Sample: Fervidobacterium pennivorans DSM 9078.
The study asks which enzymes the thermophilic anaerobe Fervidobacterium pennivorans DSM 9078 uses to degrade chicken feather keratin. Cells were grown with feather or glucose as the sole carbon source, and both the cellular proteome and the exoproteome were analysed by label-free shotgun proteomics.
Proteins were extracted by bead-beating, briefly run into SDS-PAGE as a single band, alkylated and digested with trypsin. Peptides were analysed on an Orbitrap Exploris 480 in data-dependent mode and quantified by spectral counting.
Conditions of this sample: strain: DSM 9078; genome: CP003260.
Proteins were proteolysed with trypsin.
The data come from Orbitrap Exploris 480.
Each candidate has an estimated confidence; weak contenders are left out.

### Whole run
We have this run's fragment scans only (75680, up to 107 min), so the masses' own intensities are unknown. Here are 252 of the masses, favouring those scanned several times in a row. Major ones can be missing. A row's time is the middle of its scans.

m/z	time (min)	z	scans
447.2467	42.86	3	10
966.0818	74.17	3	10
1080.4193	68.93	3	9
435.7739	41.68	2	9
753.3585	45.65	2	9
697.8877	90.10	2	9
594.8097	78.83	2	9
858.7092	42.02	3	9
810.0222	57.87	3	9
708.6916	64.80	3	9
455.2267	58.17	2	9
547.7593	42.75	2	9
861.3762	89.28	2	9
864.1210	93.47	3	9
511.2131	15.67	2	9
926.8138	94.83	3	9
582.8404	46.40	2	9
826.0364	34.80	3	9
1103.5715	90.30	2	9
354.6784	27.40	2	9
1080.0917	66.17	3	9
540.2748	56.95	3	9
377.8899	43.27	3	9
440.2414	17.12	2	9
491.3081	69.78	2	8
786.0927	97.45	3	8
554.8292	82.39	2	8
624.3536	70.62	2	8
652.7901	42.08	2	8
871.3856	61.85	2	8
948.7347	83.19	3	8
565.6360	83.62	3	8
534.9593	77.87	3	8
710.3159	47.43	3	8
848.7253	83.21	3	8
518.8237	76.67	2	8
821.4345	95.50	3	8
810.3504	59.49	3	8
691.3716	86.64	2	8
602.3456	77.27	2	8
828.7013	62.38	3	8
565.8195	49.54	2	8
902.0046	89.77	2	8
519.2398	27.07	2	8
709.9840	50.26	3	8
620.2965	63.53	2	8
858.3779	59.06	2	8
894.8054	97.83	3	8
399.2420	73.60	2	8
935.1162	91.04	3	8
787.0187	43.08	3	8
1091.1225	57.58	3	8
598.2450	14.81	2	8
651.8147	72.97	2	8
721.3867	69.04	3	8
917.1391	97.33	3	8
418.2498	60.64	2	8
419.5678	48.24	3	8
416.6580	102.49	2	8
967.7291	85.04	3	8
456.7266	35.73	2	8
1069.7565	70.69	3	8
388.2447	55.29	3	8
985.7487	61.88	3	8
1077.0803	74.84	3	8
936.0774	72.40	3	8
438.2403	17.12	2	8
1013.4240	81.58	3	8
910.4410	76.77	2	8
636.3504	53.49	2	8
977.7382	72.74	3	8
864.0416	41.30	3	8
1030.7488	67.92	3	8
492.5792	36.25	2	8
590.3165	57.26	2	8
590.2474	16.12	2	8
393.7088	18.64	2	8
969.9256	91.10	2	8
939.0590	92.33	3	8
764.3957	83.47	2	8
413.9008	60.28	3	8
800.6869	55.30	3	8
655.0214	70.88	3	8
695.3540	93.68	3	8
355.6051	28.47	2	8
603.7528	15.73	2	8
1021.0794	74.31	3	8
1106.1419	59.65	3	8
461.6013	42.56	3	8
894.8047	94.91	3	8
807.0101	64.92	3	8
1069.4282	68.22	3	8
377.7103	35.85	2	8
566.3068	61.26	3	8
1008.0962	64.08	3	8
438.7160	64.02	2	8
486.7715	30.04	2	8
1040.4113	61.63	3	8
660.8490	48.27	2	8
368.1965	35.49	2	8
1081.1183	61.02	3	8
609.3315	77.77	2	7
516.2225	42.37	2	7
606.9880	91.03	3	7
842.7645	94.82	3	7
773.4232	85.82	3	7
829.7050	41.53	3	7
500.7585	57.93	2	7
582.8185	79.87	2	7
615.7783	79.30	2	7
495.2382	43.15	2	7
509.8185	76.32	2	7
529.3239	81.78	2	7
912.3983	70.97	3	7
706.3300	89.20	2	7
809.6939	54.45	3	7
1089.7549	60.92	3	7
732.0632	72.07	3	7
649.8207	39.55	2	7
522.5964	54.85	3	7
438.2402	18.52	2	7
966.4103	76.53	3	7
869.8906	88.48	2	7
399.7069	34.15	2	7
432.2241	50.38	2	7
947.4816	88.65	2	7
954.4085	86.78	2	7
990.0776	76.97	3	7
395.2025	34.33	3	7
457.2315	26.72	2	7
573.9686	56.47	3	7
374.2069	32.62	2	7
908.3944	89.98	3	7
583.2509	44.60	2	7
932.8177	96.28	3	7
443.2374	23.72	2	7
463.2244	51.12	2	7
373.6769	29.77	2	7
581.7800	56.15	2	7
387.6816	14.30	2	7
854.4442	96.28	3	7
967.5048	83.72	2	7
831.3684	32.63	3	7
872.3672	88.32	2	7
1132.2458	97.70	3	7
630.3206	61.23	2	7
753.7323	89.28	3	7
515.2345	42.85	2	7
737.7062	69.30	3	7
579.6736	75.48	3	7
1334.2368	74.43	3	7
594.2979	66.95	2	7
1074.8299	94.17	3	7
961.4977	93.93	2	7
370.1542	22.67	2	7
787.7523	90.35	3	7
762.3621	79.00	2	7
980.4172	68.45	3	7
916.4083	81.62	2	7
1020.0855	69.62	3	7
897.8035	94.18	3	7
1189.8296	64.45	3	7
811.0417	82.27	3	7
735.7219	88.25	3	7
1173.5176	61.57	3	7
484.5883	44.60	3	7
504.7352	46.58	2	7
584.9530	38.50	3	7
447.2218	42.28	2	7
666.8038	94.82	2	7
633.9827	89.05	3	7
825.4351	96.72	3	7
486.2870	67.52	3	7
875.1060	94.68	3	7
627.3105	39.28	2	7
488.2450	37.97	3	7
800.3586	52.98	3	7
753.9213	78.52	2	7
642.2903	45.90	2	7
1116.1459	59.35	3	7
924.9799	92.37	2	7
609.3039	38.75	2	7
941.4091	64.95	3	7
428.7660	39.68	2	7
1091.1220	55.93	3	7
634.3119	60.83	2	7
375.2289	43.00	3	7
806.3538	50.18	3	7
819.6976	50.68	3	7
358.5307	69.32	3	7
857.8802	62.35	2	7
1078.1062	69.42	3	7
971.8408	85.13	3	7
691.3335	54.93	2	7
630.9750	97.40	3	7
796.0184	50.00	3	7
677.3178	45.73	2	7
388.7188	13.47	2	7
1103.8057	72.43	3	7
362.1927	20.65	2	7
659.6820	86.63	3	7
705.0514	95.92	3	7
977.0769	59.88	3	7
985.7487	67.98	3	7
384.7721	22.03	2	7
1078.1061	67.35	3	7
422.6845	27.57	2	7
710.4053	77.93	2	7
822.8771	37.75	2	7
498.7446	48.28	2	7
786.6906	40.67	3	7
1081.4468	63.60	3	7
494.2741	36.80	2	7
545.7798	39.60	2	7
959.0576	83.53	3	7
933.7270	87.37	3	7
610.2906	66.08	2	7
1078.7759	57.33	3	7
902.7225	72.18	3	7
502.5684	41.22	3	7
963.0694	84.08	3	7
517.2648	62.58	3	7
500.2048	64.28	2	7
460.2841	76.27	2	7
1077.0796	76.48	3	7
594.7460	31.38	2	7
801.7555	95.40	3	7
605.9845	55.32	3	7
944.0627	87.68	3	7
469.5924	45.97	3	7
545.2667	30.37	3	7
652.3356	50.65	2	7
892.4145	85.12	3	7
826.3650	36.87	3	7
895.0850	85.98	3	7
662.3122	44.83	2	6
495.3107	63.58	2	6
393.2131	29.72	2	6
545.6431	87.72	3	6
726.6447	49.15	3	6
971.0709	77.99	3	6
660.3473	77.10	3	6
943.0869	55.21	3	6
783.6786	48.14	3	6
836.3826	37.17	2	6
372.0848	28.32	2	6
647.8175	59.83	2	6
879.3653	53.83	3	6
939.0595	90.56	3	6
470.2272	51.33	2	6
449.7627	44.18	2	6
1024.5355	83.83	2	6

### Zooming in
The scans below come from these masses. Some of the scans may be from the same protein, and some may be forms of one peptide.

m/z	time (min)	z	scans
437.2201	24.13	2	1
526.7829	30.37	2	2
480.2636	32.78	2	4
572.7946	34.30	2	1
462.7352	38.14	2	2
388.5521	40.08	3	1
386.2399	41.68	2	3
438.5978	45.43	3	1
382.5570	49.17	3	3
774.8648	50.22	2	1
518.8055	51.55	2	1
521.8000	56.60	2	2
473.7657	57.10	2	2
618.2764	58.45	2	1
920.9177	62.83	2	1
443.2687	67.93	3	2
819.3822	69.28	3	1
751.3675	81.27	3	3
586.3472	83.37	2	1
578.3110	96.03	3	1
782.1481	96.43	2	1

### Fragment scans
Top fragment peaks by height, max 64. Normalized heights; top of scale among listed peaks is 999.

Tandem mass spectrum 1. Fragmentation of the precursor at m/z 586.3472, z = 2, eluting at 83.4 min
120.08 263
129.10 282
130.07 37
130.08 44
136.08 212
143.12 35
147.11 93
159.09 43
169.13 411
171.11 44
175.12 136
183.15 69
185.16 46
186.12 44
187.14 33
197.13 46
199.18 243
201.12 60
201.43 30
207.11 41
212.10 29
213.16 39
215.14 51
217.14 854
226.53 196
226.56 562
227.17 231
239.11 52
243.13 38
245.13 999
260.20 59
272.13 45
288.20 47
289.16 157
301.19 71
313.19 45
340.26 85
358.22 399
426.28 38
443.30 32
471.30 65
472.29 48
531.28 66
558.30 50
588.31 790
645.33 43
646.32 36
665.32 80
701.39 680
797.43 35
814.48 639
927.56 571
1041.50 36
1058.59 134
Ion assignments: 175.12 [y1 +R] | 289.16 [y2 +N] | 531.28 [y4 +LE] | 588.31 [y5 +G] | 701.39 [y6 +I] | 814.48 [y7 +L] | 927.56 [y8 +I] | 1058.59 [y9 +M] | 245.13 [b2 +IM] | 358.22 [b3 +I] | 471.30 [b4 +L] | 272.13 [y2-NH3] | 217.14 [a2] | 443.30 [a4] | 143.12 [IG-CO internal] | 171.11 [IG internal] | 199.18 [IL-CO internal] | 215.14 [LE-CO internal] | 227.17 [IL internal] | 243.13 [LE internal] | 340.26 [ILI internal]
Candidate peptides:
1) IMILIGLENR (99%)
Protein: Rrf2 family protein, putative transcriptional regulator (Ferpe_2044, H9UEZ8)

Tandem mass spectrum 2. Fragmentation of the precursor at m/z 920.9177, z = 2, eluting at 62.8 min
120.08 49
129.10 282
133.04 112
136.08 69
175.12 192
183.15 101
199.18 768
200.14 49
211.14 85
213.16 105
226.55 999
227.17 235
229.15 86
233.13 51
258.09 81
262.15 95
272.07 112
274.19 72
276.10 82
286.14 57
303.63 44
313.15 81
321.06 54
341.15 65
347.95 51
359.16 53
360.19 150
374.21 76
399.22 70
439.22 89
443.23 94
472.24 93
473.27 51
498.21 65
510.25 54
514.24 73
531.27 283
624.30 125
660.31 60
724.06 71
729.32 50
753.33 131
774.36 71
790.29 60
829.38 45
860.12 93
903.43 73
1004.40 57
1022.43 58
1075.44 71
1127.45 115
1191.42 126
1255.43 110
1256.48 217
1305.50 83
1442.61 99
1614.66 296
Ion assignments: 439.22 [y3 +KEY] | 510.25 [y4 +A] | 624.30 [y5 +N] | 753.33 [y6 +E] | 1127.45 [y9 +DC(+57.02)V] | 1442.61 [y12 +SVE] | 1614.66 [y14 +GD] | 227.17 [b2 +II] | 399.22 [b4 +GD] | 829.38 [b8] | 498.21 [y8-NH3++] | 199.18 [a2] | 286.14 [IGD internal] | 359.16 [GDSV internal] | 443.23 [ENAK internal] | 133.04 [imm. C(cam)] | 136.08 [imm. Y]
Candidate peptides:
1) IIGDSVEDC(+57.02)VENAKEY (99%)
Protein: Uncharacterized protein (Ferpe_0593, H9UB30)

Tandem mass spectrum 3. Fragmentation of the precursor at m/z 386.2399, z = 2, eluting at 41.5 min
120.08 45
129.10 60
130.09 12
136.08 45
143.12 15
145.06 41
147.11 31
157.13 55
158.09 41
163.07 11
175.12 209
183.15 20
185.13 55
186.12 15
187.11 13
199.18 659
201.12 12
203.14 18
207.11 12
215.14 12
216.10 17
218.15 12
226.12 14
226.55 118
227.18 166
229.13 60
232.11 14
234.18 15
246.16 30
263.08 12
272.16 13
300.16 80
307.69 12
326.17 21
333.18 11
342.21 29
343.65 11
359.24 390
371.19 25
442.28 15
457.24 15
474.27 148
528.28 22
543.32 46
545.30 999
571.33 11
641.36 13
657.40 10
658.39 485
Ion assignments: 175.12 [y1 +R] | 246.16 [y2 +A] | 359.24 [y3 +L] | 474.27 [y4 +D] | 545.30 [y5 +A] | 658.39 [y6 +L] | 227.18 [b2 +IL] | 158.09 [y1-NH3] | 229.13 [y2-NH3] | 342.21 [y3-NH3] | 457.24 [y4-NH3] | 528.28 [y5-NH3] | 641.36 [y6-NH3] | 199.18 [a2] | 157.13 [LA-CO internal] | 185.13 [LA internal] | 300.16 [LAD internal] | 371.19 [ADLA internal]
Candidate peptides:
1) ILADLAR (99%)
Protein: Rrf2 family protein, putative transcriptional regulator (Ferpe_2044, H9UEZ8)

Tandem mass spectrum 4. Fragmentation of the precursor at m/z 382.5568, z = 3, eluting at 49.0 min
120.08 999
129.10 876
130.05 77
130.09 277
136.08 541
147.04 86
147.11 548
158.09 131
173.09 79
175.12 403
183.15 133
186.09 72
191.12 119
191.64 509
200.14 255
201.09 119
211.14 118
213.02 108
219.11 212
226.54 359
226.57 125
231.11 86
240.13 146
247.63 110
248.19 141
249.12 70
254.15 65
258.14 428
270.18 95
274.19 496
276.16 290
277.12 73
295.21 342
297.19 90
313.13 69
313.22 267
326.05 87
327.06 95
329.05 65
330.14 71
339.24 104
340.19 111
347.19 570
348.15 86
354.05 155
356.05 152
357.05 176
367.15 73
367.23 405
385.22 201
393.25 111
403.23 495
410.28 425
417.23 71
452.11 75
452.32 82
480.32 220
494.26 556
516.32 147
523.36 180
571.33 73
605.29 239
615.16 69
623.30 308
Ion assignments: 147.11 [y1 +K] | 276.16 [y2 +E] | 347.19 [y3 +A] | 494.26 [y4 +F] | 247.63 [y4++] | 623.30 [y5 +E] | 417.23 [y7++ +PL] | 200.14 [b2 +AK] | 313.22 [b3 +L] | 410.28 [b4 +P] | 523.36 [b5 +L] | 129.10 [y1-H2O] | 130.09 [y1-NH3] | 258.14 [y2-H2O] | 605.29 [y5-H2O] | 295.21 [b3-H2O] | 393.25 [b4-NH3] | 173.09 [AE-CO internal] | 183.15 [LP-CO internal] | 191.12 [FA-CO internal] | 201.09 [AE internal] | 211.14 [LP internal] | 219.11 [FA internal] | 249.12 [EF-CO internal] | 277.12 [EF internal] | 330.14 [EFA-H2O internal] | 339.24 [KLP internal] | 340.19 [PLE internal] | 348.15 [EFA internal] | 452.32 [KLPL internal] | 120.08 [imm. F]
Candidate peptides:
1) AKLPLEFAEK (99%)
Protein: Rrf2 family protein, putative transcriptional regulator (Ferpe_2044, H9UEZ8)

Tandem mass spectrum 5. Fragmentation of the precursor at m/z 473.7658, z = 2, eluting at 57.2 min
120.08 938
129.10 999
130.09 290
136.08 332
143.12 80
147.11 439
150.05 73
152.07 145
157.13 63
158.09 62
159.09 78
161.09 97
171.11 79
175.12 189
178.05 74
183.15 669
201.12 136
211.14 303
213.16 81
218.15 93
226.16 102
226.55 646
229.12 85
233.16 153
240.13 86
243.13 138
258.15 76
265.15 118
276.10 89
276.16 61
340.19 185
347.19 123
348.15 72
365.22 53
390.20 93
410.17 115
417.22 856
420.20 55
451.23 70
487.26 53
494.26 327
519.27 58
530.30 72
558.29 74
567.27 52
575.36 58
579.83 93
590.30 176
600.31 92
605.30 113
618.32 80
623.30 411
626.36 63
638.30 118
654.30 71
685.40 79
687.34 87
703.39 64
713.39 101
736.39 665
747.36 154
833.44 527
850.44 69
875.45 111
Compared with scan 4, this peptide measures about 199.13 Da lighter. Shared peaks include scan 4's y1, y2, y3, y4, y5 and y7++. Shifted by that mass: scan 4's b4 to 211.14 (b2 here).
Ion assignments: 147.11 [y1 +K] | 276.16 [y2 +E] | 347.19 [y3 +A] | 494.26 [y4 +F] | 623.30 [y5 +E] | 736.39 [y6 +L] | 833.44 [y7 +P] | 417.22 [y7++] | 211.14 [b2 +LP] | 129.10 [y1-H2O] | 130.09 [y1-NH3] | 258.15 [y2-H2O] | 605.30 [y5-H2O] | 183.15 [a2] | 243.13 [LE internal] | 340.19 [PLE internal] | 348.15 [EFA internal] | 390.20 [LEF internal] | 487.26 [PLEF internal] | 558.29 [PLEFA internal] | 687.34 [PLEFAE internal] | 120.08 [imm. F]
Candidate peptides:
1) LPLEFAEK (99%)
Protein: Rrf2 family protein, putative transcriptional regulator (Ferpe_2044, H9UEZ8)

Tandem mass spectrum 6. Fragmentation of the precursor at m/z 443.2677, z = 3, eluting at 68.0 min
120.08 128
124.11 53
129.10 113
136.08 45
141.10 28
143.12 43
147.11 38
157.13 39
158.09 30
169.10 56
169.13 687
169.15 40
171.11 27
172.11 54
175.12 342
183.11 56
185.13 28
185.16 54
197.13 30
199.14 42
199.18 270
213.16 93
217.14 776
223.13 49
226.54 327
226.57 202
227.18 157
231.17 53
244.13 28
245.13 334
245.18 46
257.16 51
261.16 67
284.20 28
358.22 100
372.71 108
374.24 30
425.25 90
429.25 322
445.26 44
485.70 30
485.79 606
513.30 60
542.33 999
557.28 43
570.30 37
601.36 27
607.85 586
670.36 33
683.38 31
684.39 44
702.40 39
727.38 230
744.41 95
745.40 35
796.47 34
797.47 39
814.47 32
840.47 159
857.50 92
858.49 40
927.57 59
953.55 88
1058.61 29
Relative to scan 1, the neutral mass is about 156.10 Da heavier. Recurring here: scan 1's b2, b3 and y1. Moved by the same mass: scan 1's y2 to 445.26 (y3 here), y5 to 744.41 (y6 here), y6 to 857.50 (y7 here).
Ion assignments: 175.12 [y1 +R] | 445.26 [y3 +NR] | 223.13 [y3++] | 744.41 [y6 +GLE] | 372.71 [y6++] | 857.50 [y7 +I] | 429.25 [y7++] | 485.79 [y8++ +L] | 542.33 [y9++ +I] | 607.85 [y10++ +M] | 245.13 [b2 +IM] | 358.22 [b3 +I] | 158.09 [y1-NH3] | 557.28 [y4-NH3] | 670.36 [y5-NH3] | 727.38 [y6-NH3] | 840.47 [y7-NH3] | 953.55 [y8-NH3] | 217.14 [a2] | 143.12 [IG-CO internal] | 171.11 [IG internal] | 199.18 [IL-CO internal] | 227.18 [IL internal] | 284.20 [LIG internal]
Candidate peptides:
1) IMILIGLENRR (99%)
Protein: Rrf2 family protein, putative transcriptional regulator (Ferpe_2044, H9UEZ8)

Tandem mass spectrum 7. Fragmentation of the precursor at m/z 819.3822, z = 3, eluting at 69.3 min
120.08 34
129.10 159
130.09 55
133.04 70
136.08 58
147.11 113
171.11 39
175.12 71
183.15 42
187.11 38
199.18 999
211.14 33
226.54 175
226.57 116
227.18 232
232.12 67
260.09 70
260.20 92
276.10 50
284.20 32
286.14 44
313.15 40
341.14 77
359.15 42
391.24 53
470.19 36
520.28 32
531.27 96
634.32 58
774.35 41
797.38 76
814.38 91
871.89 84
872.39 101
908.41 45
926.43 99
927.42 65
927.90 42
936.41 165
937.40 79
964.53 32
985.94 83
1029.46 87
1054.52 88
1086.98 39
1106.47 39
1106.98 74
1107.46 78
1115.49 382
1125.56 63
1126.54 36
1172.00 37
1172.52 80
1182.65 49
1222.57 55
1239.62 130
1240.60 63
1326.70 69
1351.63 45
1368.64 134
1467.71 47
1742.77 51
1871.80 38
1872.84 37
Relative to scan 2, the neutral mass is about 615.30 Da heavier. The peaks in common include that scan's b2. Shifted by that mass: scan 2's y3 to 1054.52 (y8 here), y4 to 1125.56 (y9 here), y5 to 1239.62 (y10 here), y6 to 1368.64 (y11 here), y9 to 1742.77 (y14 here).
Ion assignments: 147.11 [y1 +K] | 260.20 [y2 +I] | 391.24 [y3 +M] | 520.28 [y4 +E] | 634.32 [y5 +N] | 797.38 [y6 +Y] | 926.43 [y7 +E] | 1054.52 [y8 +K] | 1125.56 [y9 +A] | 1239.62 [y10 +N] | 1368.64 [y11 +E] | 1467.71 [y12 +V] | 814.38 [y13++ +C(+57.02)] | 1742.77 [y14 +D] | 871.89 [y14++] | 1871.80 [y15 +E] | 936.41 [y15++] | 985.94 [y16++ +V] | 1029.46 [y17++ +S] | 1086.98 [y18++ +D] | 1115.49 [y19++ +G] | 227.18 [b2 +II] | 284.20 [b3 +G] | 129.10 [y1-H2O] | 130.09 [y1-NH3] | 908.41 [y7-H2O] | 1222.57 [y10-NH3] | 1351.63 [y11-NH3] | 927.90 [y15-NH3++] | 1106.47 [y19-H2O++] | 1106.98 [y19-NH3++] | 199.18 [a2] | 171.11 [IG internal] | 187.11 [SV internal] | 260.09 [GDS internal] | 286.14 [IGD internal] | 359.15 [GDSV internal] | 133.04 [imm. C(cam)] | 136.08 [imm. Y] | 872.39 [y14++ 13C]
Candidate peptides:
1) IIGDSVEDC(+57.02)VENAKEYNEMIK (99%)
Protein: Uncharacterized protein (Ferpe_0593, H9UB30)

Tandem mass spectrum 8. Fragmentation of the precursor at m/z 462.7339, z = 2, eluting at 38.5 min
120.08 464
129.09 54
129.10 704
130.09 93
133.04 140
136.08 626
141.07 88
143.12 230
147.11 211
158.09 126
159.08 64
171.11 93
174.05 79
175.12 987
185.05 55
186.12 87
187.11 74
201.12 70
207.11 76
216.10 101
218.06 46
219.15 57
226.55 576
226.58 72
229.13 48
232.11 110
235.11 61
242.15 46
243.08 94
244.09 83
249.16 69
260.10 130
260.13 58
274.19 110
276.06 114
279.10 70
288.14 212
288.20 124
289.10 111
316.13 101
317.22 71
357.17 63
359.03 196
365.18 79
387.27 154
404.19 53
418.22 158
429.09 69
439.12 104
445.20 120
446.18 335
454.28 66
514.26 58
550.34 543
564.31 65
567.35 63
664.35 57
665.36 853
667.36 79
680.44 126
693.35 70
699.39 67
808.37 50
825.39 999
Ion assignments: 175.12 [y1 +R] | 274.19 [y2 +V] | 387.27 [y3 +L] | 550.34 [y4 +Y] | 665.36 [y5 +D] | 825.39 [y6 +C(+57.02)] | 260.10 [b2 +VC(+57.02)] | 158.09 [y1-NH3] | 808.37 [y6-NH3] | 404.19 [y6-H2O++] | 232.11 [a2] | 276.06 [C(+57.02)D internal] | 279.10 [DY internal] | 133.04 [imm. C(cam)] | 136.08 [imm. Y]
Candidate peptides:
1) VC(+57.02)DYLVR (99%)
Protein: Uncharacterized protein (Ferpe_0593, H9UB30)

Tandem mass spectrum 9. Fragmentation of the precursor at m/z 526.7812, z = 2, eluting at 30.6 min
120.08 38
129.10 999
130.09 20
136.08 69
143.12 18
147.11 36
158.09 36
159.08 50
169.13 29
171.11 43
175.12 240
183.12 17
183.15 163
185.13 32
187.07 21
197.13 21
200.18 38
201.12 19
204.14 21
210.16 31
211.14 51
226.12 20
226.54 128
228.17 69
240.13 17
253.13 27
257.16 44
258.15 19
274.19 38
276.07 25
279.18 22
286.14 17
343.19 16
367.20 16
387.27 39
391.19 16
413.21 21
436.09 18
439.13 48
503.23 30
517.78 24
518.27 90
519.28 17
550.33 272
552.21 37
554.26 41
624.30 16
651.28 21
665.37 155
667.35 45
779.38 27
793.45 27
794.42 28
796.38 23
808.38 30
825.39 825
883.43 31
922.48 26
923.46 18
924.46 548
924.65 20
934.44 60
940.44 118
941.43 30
Relative to scan 8, this peptide measures about 128.09 Da heavier. Recurring here: that scan's y1, y2, y3, y4, y5 and y6.
Ion assignments: 175.12 [y1 +R] | 274.19 [y2 +V] | 387.27 [y3 +L] | 550.33 [y4 +Y] | 665.37 [y5 +D] | 825.39 [y6 +C(+57.02)] | 924.46 [y7 +V] | 228.17 [b2 +KV] | 503.23 [b4 +C(+57.02)D] | 779.38 [b6 +YL] | 158.09 [y1-NH3] | 257.16 [y2-NH3] | 210.16 [b2-H2O] | 211.14 [b2-NH3] | 200.18 [a2] | 517.78 [precursor-H2O++] | 518.27 [precursor-NH3++] | 276.07 [C(+57.02)D internal] | 439.13 [C(+57.02)DY internal] | 552.21 [C(+57.02)DYL internal] | 136.08 [imm. Y]
Candidate peptides:
1) KVC(+57.02)DYLVR (99%)
Protein: Uncharacterized protein (Ferpe_0593, H9UB30)

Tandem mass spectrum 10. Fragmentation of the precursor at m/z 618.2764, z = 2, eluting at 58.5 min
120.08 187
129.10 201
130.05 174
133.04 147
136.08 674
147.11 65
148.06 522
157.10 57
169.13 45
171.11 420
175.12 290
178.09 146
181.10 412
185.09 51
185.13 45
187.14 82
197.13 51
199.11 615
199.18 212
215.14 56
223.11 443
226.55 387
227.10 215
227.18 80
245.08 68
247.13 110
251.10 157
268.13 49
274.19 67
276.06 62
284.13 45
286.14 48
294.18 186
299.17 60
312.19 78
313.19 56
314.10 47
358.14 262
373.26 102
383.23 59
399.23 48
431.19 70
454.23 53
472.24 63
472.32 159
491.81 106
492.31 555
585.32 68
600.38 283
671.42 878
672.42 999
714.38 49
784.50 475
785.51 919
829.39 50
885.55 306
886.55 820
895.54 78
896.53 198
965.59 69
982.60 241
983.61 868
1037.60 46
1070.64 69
Compared with scan 2, the neutral mass is about 605.28 Da lighter. The peaks in common include scan 2's b2, b4 and b8.
Ion assignments: 148.06 [y1 +E] | 247.13 [y2 +V] | 227.18 [b2 +II] | 399.23 [b4 +GD] | 585.32 [b6 +SV] | 829.39 [b8 +ED] | 130.05 [y1-H2O] | 199.18 [a2] | 133.04 [imm. C(cam)]
Candidate peptides:
1) IIGDSVEDC(+57.02)VE (90%)
Protein: Uncharacterized protein (Ferpe_0593, H9UB30)

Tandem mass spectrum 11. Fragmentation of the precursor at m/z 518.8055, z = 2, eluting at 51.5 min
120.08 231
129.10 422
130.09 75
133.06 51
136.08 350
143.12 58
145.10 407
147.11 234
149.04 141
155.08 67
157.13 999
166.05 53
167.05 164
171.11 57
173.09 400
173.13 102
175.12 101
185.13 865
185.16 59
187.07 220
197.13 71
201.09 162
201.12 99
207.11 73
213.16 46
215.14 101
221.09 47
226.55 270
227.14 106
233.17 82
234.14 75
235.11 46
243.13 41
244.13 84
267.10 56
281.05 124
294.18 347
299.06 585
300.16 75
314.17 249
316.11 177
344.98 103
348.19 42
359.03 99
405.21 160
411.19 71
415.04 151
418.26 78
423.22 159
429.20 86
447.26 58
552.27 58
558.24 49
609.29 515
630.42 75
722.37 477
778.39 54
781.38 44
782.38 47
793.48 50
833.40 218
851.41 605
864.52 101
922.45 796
Ion assignments: 147.11 [y1 +K] | 630.42 [y5] | 793.48 [y6 +Y] | 864.52 [y7 +A] | 173.09 [b2 +TA] | 244.13 [b3 +A] | 129.10 [y1-H2O] | 130.09 [y1-NH3] | 155.08 [b2-H2O] | 145.10 [a2] | 136.08 [imm. Y]
Candidate peptides:
1) TAAYKIIEK (45%)
Protein: L-lactate dehydrogenase (ldh, H9UDA3), if the peptide is right

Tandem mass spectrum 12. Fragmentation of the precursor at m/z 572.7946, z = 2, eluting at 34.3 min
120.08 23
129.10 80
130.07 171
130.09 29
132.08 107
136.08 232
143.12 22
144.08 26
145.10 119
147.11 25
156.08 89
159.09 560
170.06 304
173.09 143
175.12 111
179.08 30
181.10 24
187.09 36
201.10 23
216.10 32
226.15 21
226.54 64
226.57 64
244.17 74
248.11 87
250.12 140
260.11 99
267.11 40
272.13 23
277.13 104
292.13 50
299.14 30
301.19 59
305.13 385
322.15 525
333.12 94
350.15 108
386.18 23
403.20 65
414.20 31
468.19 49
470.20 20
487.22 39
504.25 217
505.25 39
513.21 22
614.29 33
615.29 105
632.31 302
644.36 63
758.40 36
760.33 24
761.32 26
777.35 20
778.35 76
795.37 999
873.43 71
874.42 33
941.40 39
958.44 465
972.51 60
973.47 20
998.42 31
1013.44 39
Ion assignments: 147.11 [y1 +K] | 644.36 [y6] | 758.40 [y7 +N] | 873.43 [y8 +D] | 972.51 [y9 +V] | 173.09 [b2 +TA] | 129.10 [y1-H2O] | 130.09 [y1-NH3] | 145.10 [a2] | 244.17 [a3]
Candidate peptides:
1) TAVDNPTDAIK (70%)
Protein: Rrf2 family protein, putative transcriptional regulator (Ferpe_2044, H9UEZ8), if the peptide is right

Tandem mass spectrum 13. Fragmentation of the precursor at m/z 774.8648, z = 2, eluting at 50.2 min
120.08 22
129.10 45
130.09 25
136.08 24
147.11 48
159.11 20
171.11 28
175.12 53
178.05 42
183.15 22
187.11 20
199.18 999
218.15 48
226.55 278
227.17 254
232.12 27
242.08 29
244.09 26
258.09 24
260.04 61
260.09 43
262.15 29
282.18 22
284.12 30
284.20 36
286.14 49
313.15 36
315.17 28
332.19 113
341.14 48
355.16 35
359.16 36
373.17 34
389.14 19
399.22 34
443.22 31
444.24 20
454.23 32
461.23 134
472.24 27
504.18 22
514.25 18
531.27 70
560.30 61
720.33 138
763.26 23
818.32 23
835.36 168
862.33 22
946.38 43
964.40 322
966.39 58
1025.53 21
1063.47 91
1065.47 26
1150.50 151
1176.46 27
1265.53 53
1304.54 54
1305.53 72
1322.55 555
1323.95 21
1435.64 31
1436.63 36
Compared with scan 2, this peptide measures about 292.11 Da lighter. The peaks in common include that scan's b2 and b4. Moved by the same mass: scan 2's y3 to 147.11 (y1 here), y4 to 218.15 (y2 here), y5 to 332.19 (y3 here), y6 to 461.23 (y4 here), y12 to 1150.50 (y10 here).
Ion assignments: 147.11 [y1 +K] | 218.15 [y2 +A] | 332.19 [y3 +N] | 461.23 [y4 +E] | 560.30 [y5 +V] | 720.33 [y6 +C(+57.02)] | 835.36 [y7 +D] | 964.40 [y8 +E] | 1063.47 [y9 +V] | 1150.50 [y10 +S] | 1265.53 [y11 +D] | 1322.55 [y12 +G] | 1435.64 [y13 +I] | 227.17 [b2 +II] | 284.20 [b3 +G] | 399.22 [b4 +D] | 129.10 [y1-H2O] | 130.09 [y1-NH3] | 315.17 [y3-NH3] | 443.22 [y4-H2O] | 946.38 [y8-H2O] | 1304.54 [y12-H2O] | 1305.53 [y12-NH3] | 199.18 [a2] | 159.11 [SV-CO internal] | 171.11 [IG internal] | 187.11 [SV internal] | 242.08 [GDS-H2O internal] | 244.09 [EN internal] | 260.09 [GDS internal] | 286.14 [IGD internal] | 359.16 [GDSV internal] | 373.17 [IGDS internal] | 504.18 [VEDC(+57.02) internal]
Candidate peptides:
1) IIGDSVEDC(+57.02)VENAK (99%)
Protein: Uncharacterized protein (Ferpe_0593, H9UB30)

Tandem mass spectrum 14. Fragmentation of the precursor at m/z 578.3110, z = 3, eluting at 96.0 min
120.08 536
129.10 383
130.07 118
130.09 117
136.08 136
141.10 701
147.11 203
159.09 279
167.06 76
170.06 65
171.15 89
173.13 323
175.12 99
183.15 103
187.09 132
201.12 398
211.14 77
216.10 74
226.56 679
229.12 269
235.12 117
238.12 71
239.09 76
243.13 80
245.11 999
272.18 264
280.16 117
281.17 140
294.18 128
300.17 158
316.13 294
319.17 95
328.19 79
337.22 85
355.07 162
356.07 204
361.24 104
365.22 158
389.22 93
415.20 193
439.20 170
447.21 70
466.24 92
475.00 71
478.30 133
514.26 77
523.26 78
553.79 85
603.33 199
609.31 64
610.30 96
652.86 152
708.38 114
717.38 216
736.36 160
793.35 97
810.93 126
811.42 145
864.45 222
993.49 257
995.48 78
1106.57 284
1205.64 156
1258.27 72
Ion assignments: 147.11 [y1 +K] | 361.24 [y3 +TL] | 736.36 [y6 +MED] | 864.45 [y7 +K] | 993.49 [y8 +E] | 1106.57 [y9 +L] | 553.79 [y9++] | 1205.64 [y10 +V] | 603.33 [y10++] | 652.86 [y11++ +V] | 717.38 [y12++ +E] | 300.17 [b2 +IW] | 129.10 [y1-H2O] | 130.09 [y1-NH3] | 708.38 [y12-H2O++] | 272.18 [a2] | 328.19 [EVV internal] | 415.20 [WEV internal] | 159.09 [imm. W]
Candidate peptides:
1) IWEVVLEKMEDTLK (99%)
Protein: Rrf2 family protein, putative transcriptional regulator (Ferpe_2044, H9UEZ8)

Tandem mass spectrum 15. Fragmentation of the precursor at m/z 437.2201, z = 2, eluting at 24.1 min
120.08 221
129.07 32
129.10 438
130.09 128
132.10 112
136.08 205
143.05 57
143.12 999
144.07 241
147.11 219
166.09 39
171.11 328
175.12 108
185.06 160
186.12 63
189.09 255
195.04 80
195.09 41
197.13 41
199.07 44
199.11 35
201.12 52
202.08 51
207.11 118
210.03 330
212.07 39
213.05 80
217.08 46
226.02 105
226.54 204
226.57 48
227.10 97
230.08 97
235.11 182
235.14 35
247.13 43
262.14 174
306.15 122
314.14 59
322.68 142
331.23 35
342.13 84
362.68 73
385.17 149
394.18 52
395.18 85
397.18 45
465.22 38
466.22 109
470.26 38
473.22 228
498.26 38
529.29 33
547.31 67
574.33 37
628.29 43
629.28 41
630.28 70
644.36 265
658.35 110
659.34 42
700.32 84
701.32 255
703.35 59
Ion assignments: 147.11 [y1 +K] | 331.23 [y3 +AI] | 547.31 [y5 +TD] | 644.36 [y6 +P] | 322.68 [y6++] | 230.08 [b2 +DN] | 129.10 [y1-H2O] | 130.09 [y1-NH3] | 529.29 [y5-H2O] | 212.07 [b2-H2O] | 213.05 [b2-NH3] | 202.08 [a2]
Candidate peptides:
1) DNPTDAIK (65%)
Protein: Rrf2 family protein, putative transcriptional regulator (Ferpe_2044, H9UEZ8), if the peptide is right

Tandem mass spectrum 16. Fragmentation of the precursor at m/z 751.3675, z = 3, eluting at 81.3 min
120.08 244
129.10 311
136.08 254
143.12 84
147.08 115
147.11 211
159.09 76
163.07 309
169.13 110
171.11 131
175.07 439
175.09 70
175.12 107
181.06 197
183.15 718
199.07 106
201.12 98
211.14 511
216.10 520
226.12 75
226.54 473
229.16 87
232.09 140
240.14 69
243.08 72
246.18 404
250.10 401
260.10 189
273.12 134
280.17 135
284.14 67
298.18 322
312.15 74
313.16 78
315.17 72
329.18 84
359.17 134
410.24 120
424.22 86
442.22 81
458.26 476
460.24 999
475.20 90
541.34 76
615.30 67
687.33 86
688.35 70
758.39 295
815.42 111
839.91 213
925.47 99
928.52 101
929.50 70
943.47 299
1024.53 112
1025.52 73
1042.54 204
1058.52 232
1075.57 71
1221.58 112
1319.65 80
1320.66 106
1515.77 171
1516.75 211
Ion assignments: none
Candidate peptides: not identified

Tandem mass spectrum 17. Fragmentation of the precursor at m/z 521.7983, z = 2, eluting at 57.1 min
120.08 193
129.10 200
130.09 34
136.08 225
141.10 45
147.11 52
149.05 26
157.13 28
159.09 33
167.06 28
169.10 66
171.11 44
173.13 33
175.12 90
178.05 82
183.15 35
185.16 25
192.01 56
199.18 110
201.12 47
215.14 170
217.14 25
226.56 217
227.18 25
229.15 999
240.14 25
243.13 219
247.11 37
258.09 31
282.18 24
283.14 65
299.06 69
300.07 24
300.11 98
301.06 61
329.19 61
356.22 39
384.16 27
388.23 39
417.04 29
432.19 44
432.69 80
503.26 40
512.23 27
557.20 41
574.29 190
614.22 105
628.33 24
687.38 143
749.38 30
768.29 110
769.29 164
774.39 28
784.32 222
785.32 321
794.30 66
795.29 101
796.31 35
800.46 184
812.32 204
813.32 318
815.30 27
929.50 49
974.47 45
Ion assignments: 175.12 [y1 +R] | 388.23 [y3 +NV] | 503.26 [y4 +D] | 574.29 [y5 +A] | 687.38 [y6 +L] | 800.46 [y7 +L] | 929.50 [y8 +E] | 243.13 [b2 +LE] | 356.22 [b3 +L] | 215.14 [a2]
Candidate peptides:
1) LELLADNVR (99%)
Protein: L-lactate dehydrogenase (ldh, H9UDA3)

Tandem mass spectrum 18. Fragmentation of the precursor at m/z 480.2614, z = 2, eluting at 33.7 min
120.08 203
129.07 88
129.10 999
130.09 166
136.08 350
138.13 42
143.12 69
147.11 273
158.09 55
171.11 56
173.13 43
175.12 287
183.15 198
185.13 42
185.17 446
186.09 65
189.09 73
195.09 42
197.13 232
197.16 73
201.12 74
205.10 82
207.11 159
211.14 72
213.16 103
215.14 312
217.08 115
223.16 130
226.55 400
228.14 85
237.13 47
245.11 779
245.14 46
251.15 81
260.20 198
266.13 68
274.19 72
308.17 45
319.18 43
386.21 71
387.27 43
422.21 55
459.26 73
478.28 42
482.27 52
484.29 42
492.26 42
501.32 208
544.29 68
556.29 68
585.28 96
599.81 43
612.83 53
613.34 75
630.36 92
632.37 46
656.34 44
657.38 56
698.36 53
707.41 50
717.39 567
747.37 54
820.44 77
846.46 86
Ion assignments: 175.12 [y1 +R] | 274.19 [y2 +V] | 387.27 [y3 +I] | 501.32 [y4 +N] | 630.36 [y5 +E] | 717.39 [y6 +S] | 158.09 [y1-NH3] | 484.29 [y4-NH3] | 613.34 [y5-NH3] | 215.14 [a2]
Candidate peptides:
1) EISENIVR (99%)
Protein: L-lactate dehydrogenase (ldh, H9UDA3)
Probable second peptide in the scan: HIGNYLLK, 2+, precursor 479.28. Ions: 147.11 [y1] | 251.15 [b2] | 260.20 [y2] | 308.17 [b3] | 422.21 [b4] | 585.28 [b5] | 698.36 [b6] | 707.41 [y6]

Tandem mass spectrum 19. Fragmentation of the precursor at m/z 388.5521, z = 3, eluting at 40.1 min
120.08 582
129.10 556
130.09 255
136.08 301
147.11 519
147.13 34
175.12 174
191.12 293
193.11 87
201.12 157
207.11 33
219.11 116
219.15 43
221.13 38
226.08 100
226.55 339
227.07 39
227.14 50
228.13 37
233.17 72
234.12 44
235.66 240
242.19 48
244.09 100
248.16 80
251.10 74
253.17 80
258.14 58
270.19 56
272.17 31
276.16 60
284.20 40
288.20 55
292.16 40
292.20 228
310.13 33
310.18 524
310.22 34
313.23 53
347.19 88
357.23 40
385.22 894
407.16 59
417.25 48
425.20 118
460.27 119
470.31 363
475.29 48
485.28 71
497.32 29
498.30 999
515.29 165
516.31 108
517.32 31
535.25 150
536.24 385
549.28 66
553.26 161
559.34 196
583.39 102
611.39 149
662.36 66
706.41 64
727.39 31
Ion assignments: 147.11 [y1 +K] | 310.18 [y2 +Y] | 425.20 [y3 +D] | 553.26 [y4 +Q] | 270.19 [b2 +LR] | 385.22 [b3 +D] | 193.11 [b3++] | 498.30 [b4 +L] | 611.39 [b5 +I] | 129.10 [y1-H2O] | 130.09 [y1-NH3] | 292.16 [y2-H2O] | 535.25 [y4-H2O] | 536.24 [y4-NH3] | 253.17 [b2-NH3] | 357.23 [a3] | 470.31 [a4] | 583.39 [a5] | 244.09 [QD internal] | 407.16 [QDY internal] | 136.08 [imm. Y]
Candidate peptides:
1) LRDLIQDYK (99%)
Protein: Rrf2 family protein, putative transcriptional regulator (Ferpe_2044, H9UEZ8)
Probable second peptide in the scan: AFVLAEK, 2+, precursor 389.23. Ions: 219.11 [b2] | 276.16 [y2] | 347.19 [y3] | 460.27 [y4] | 559.34 [y5] | 706.41 [y6]

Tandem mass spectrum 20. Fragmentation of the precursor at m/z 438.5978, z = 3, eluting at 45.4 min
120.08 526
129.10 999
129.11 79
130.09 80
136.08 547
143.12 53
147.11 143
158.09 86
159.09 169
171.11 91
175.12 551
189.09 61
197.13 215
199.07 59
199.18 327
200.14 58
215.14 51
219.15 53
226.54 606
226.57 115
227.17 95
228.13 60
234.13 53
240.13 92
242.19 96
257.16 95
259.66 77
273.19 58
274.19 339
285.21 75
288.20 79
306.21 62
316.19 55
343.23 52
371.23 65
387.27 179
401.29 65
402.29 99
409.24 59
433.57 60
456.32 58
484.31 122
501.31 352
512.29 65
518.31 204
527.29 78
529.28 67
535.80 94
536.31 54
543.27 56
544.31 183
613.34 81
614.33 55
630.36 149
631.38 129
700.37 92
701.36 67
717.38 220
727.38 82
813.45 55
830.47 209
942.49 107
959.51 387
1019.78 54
Against scan 18, the neutral mass is about 354.26 Da heavier. The peaks in common include scan 18's y1, y2, y3, y4, y5 and y6.
Ion assignments: 175.12 [y1 +R] | 274.19 [y2 +V] | 387.27 [y3 +I] | 501.31 [y4 +N] | 630.36 [y5 +E] | 717.38 [y6 +S] | 830.47 [y7 +I] | 959.51 [y8 +E] | 544.31 [y9++ +K] | 227.17 [b2 +II] | 484.31 [b4 +KE] | 158.09 [y1-NH3] | 257.16 [y2-NH3] | 813.45 [y7-NH3] | 942.49 [y8-NH3] | 535.80 [y9-NH3++] | 512.29 [b9-NH3++] | 199.18 [a2] | 456.32 [a4] | 129.11 [imm. R]
Candidate peptides:
1) IIKEISENIVR (99%)
Protein: L-lactate dehydrogenase (ldh, H9UDA3)

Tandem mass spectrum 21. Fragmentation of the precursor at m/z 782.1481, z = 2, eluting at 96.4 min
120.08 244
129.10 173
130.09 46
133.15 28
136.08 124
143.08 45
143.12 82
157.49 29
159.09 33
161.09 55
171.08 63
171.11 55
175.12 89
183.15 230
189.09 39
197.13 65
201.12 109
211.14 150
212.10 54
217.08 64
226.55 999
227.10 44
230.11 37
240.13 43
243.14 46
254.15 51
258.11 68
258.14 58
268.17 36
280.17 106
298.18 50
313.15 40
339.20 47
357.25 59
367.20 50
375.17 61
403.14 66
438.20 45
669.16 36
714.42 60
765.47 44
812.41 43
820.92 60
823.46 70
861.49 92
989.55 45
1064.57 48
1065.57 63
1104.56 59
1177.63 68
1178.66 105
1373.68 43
Ion assignments: none
Candidate peptides: no confident match

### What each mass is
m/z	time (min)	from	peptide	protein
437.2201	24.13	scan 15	DNPTDAIK (uncertain)	Rrf2 family protein, putative transcriptional regulator (H9UEZ8), if the peptide is right
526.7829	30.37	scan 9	KVC(+57.02)DYLVR	Uncharacterized protein (H9UB30)
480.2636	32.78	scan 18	EISENIVR	ldh
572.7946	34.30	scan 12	TAVDNPTDAIK (uncertain)	Rrf2 family protein, putative transcriptional regulator (H9UEZ8), if the peptide is right
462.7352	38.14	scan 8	VC(+57.02)DYLVR	Uncharacterized protein (H9UB30)
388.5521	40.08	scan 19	LRDLIQDYK	Rrf2 family protein, putative transcriptional regulator (H9UEZ8)
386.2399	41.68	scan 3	ILADLAR	Rrf2 family protein, putative transcriptional regulator (H9UEZ8)
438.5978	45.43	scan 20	IIKEISENIVR	ldh
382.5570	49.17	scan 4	AKLPLEFAEK	Rrf2 family protein, putative transcriptional regulator (H9UEZ8)
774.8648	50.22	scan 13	IIGDSVEDC(+57.02)VENAK	Uncharacterized protein (H9UB30)
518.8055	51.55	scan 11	TAAYKIIEK (only a guess)	ldh, if the peptide is right
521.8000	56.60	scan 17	LELLADNVR	ldh
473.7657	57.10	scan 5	LPLEFAEK	Rrf2 family protein, putative transcriptional regulator (H9UEZ8)
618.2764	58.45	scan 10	IIGDSVEDC(+57.02)VE	Uncharacterized protein (H9UB30)
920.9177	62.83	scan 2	IIGDSVEDC(+57.02)VENAKEY	Uncharacterized protein (H9UB30)
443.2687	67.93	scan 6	IMILIGLENRR	Rrf2 family protein, putative transcriptional regulator (H9UEZ8)
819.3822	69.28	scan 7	IIGDSVEDC(+57.02)VENAKEYNEMIK	Uncharacterized protein (H9UB30)
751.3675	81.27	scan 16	unknown	-
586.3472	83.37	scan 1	IMILIGLENR	Rrf2 family protein, putative transcriptional regulator (H9UEZ8)
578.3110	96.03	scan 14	IWEVVLEKMEDTLK	Rrf2 family protein, putative transcriptional regulator (H9UEZ8)
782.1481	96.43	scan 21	unknown	-

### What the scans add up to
- Scans 1, 3, 4, 5, 6, 14 and 19: 7 peptides of Rrf2 family protein, putative transcriptional regulator (Ferpe_2044, H9UEZ8). These scans cover residues 9-19, 31-47, 107-120 and 124-132 of its 137 residues. Scans 12 and 15 may belong here too.
- Scans 2, 7, 8, 9, 10 and 13: 6 peptides of Uncharacterized protein (Ferpe_0593, H9UB30). These scans cover residues 70-98 of its 130 residues.
- Scans 17, 18 and 20: 3 peptides of L-lactate dehydrogenase (ldh, H9UDA3). These scans cover residues 86-105 of its 312 residues. Scan 11 may belong here too.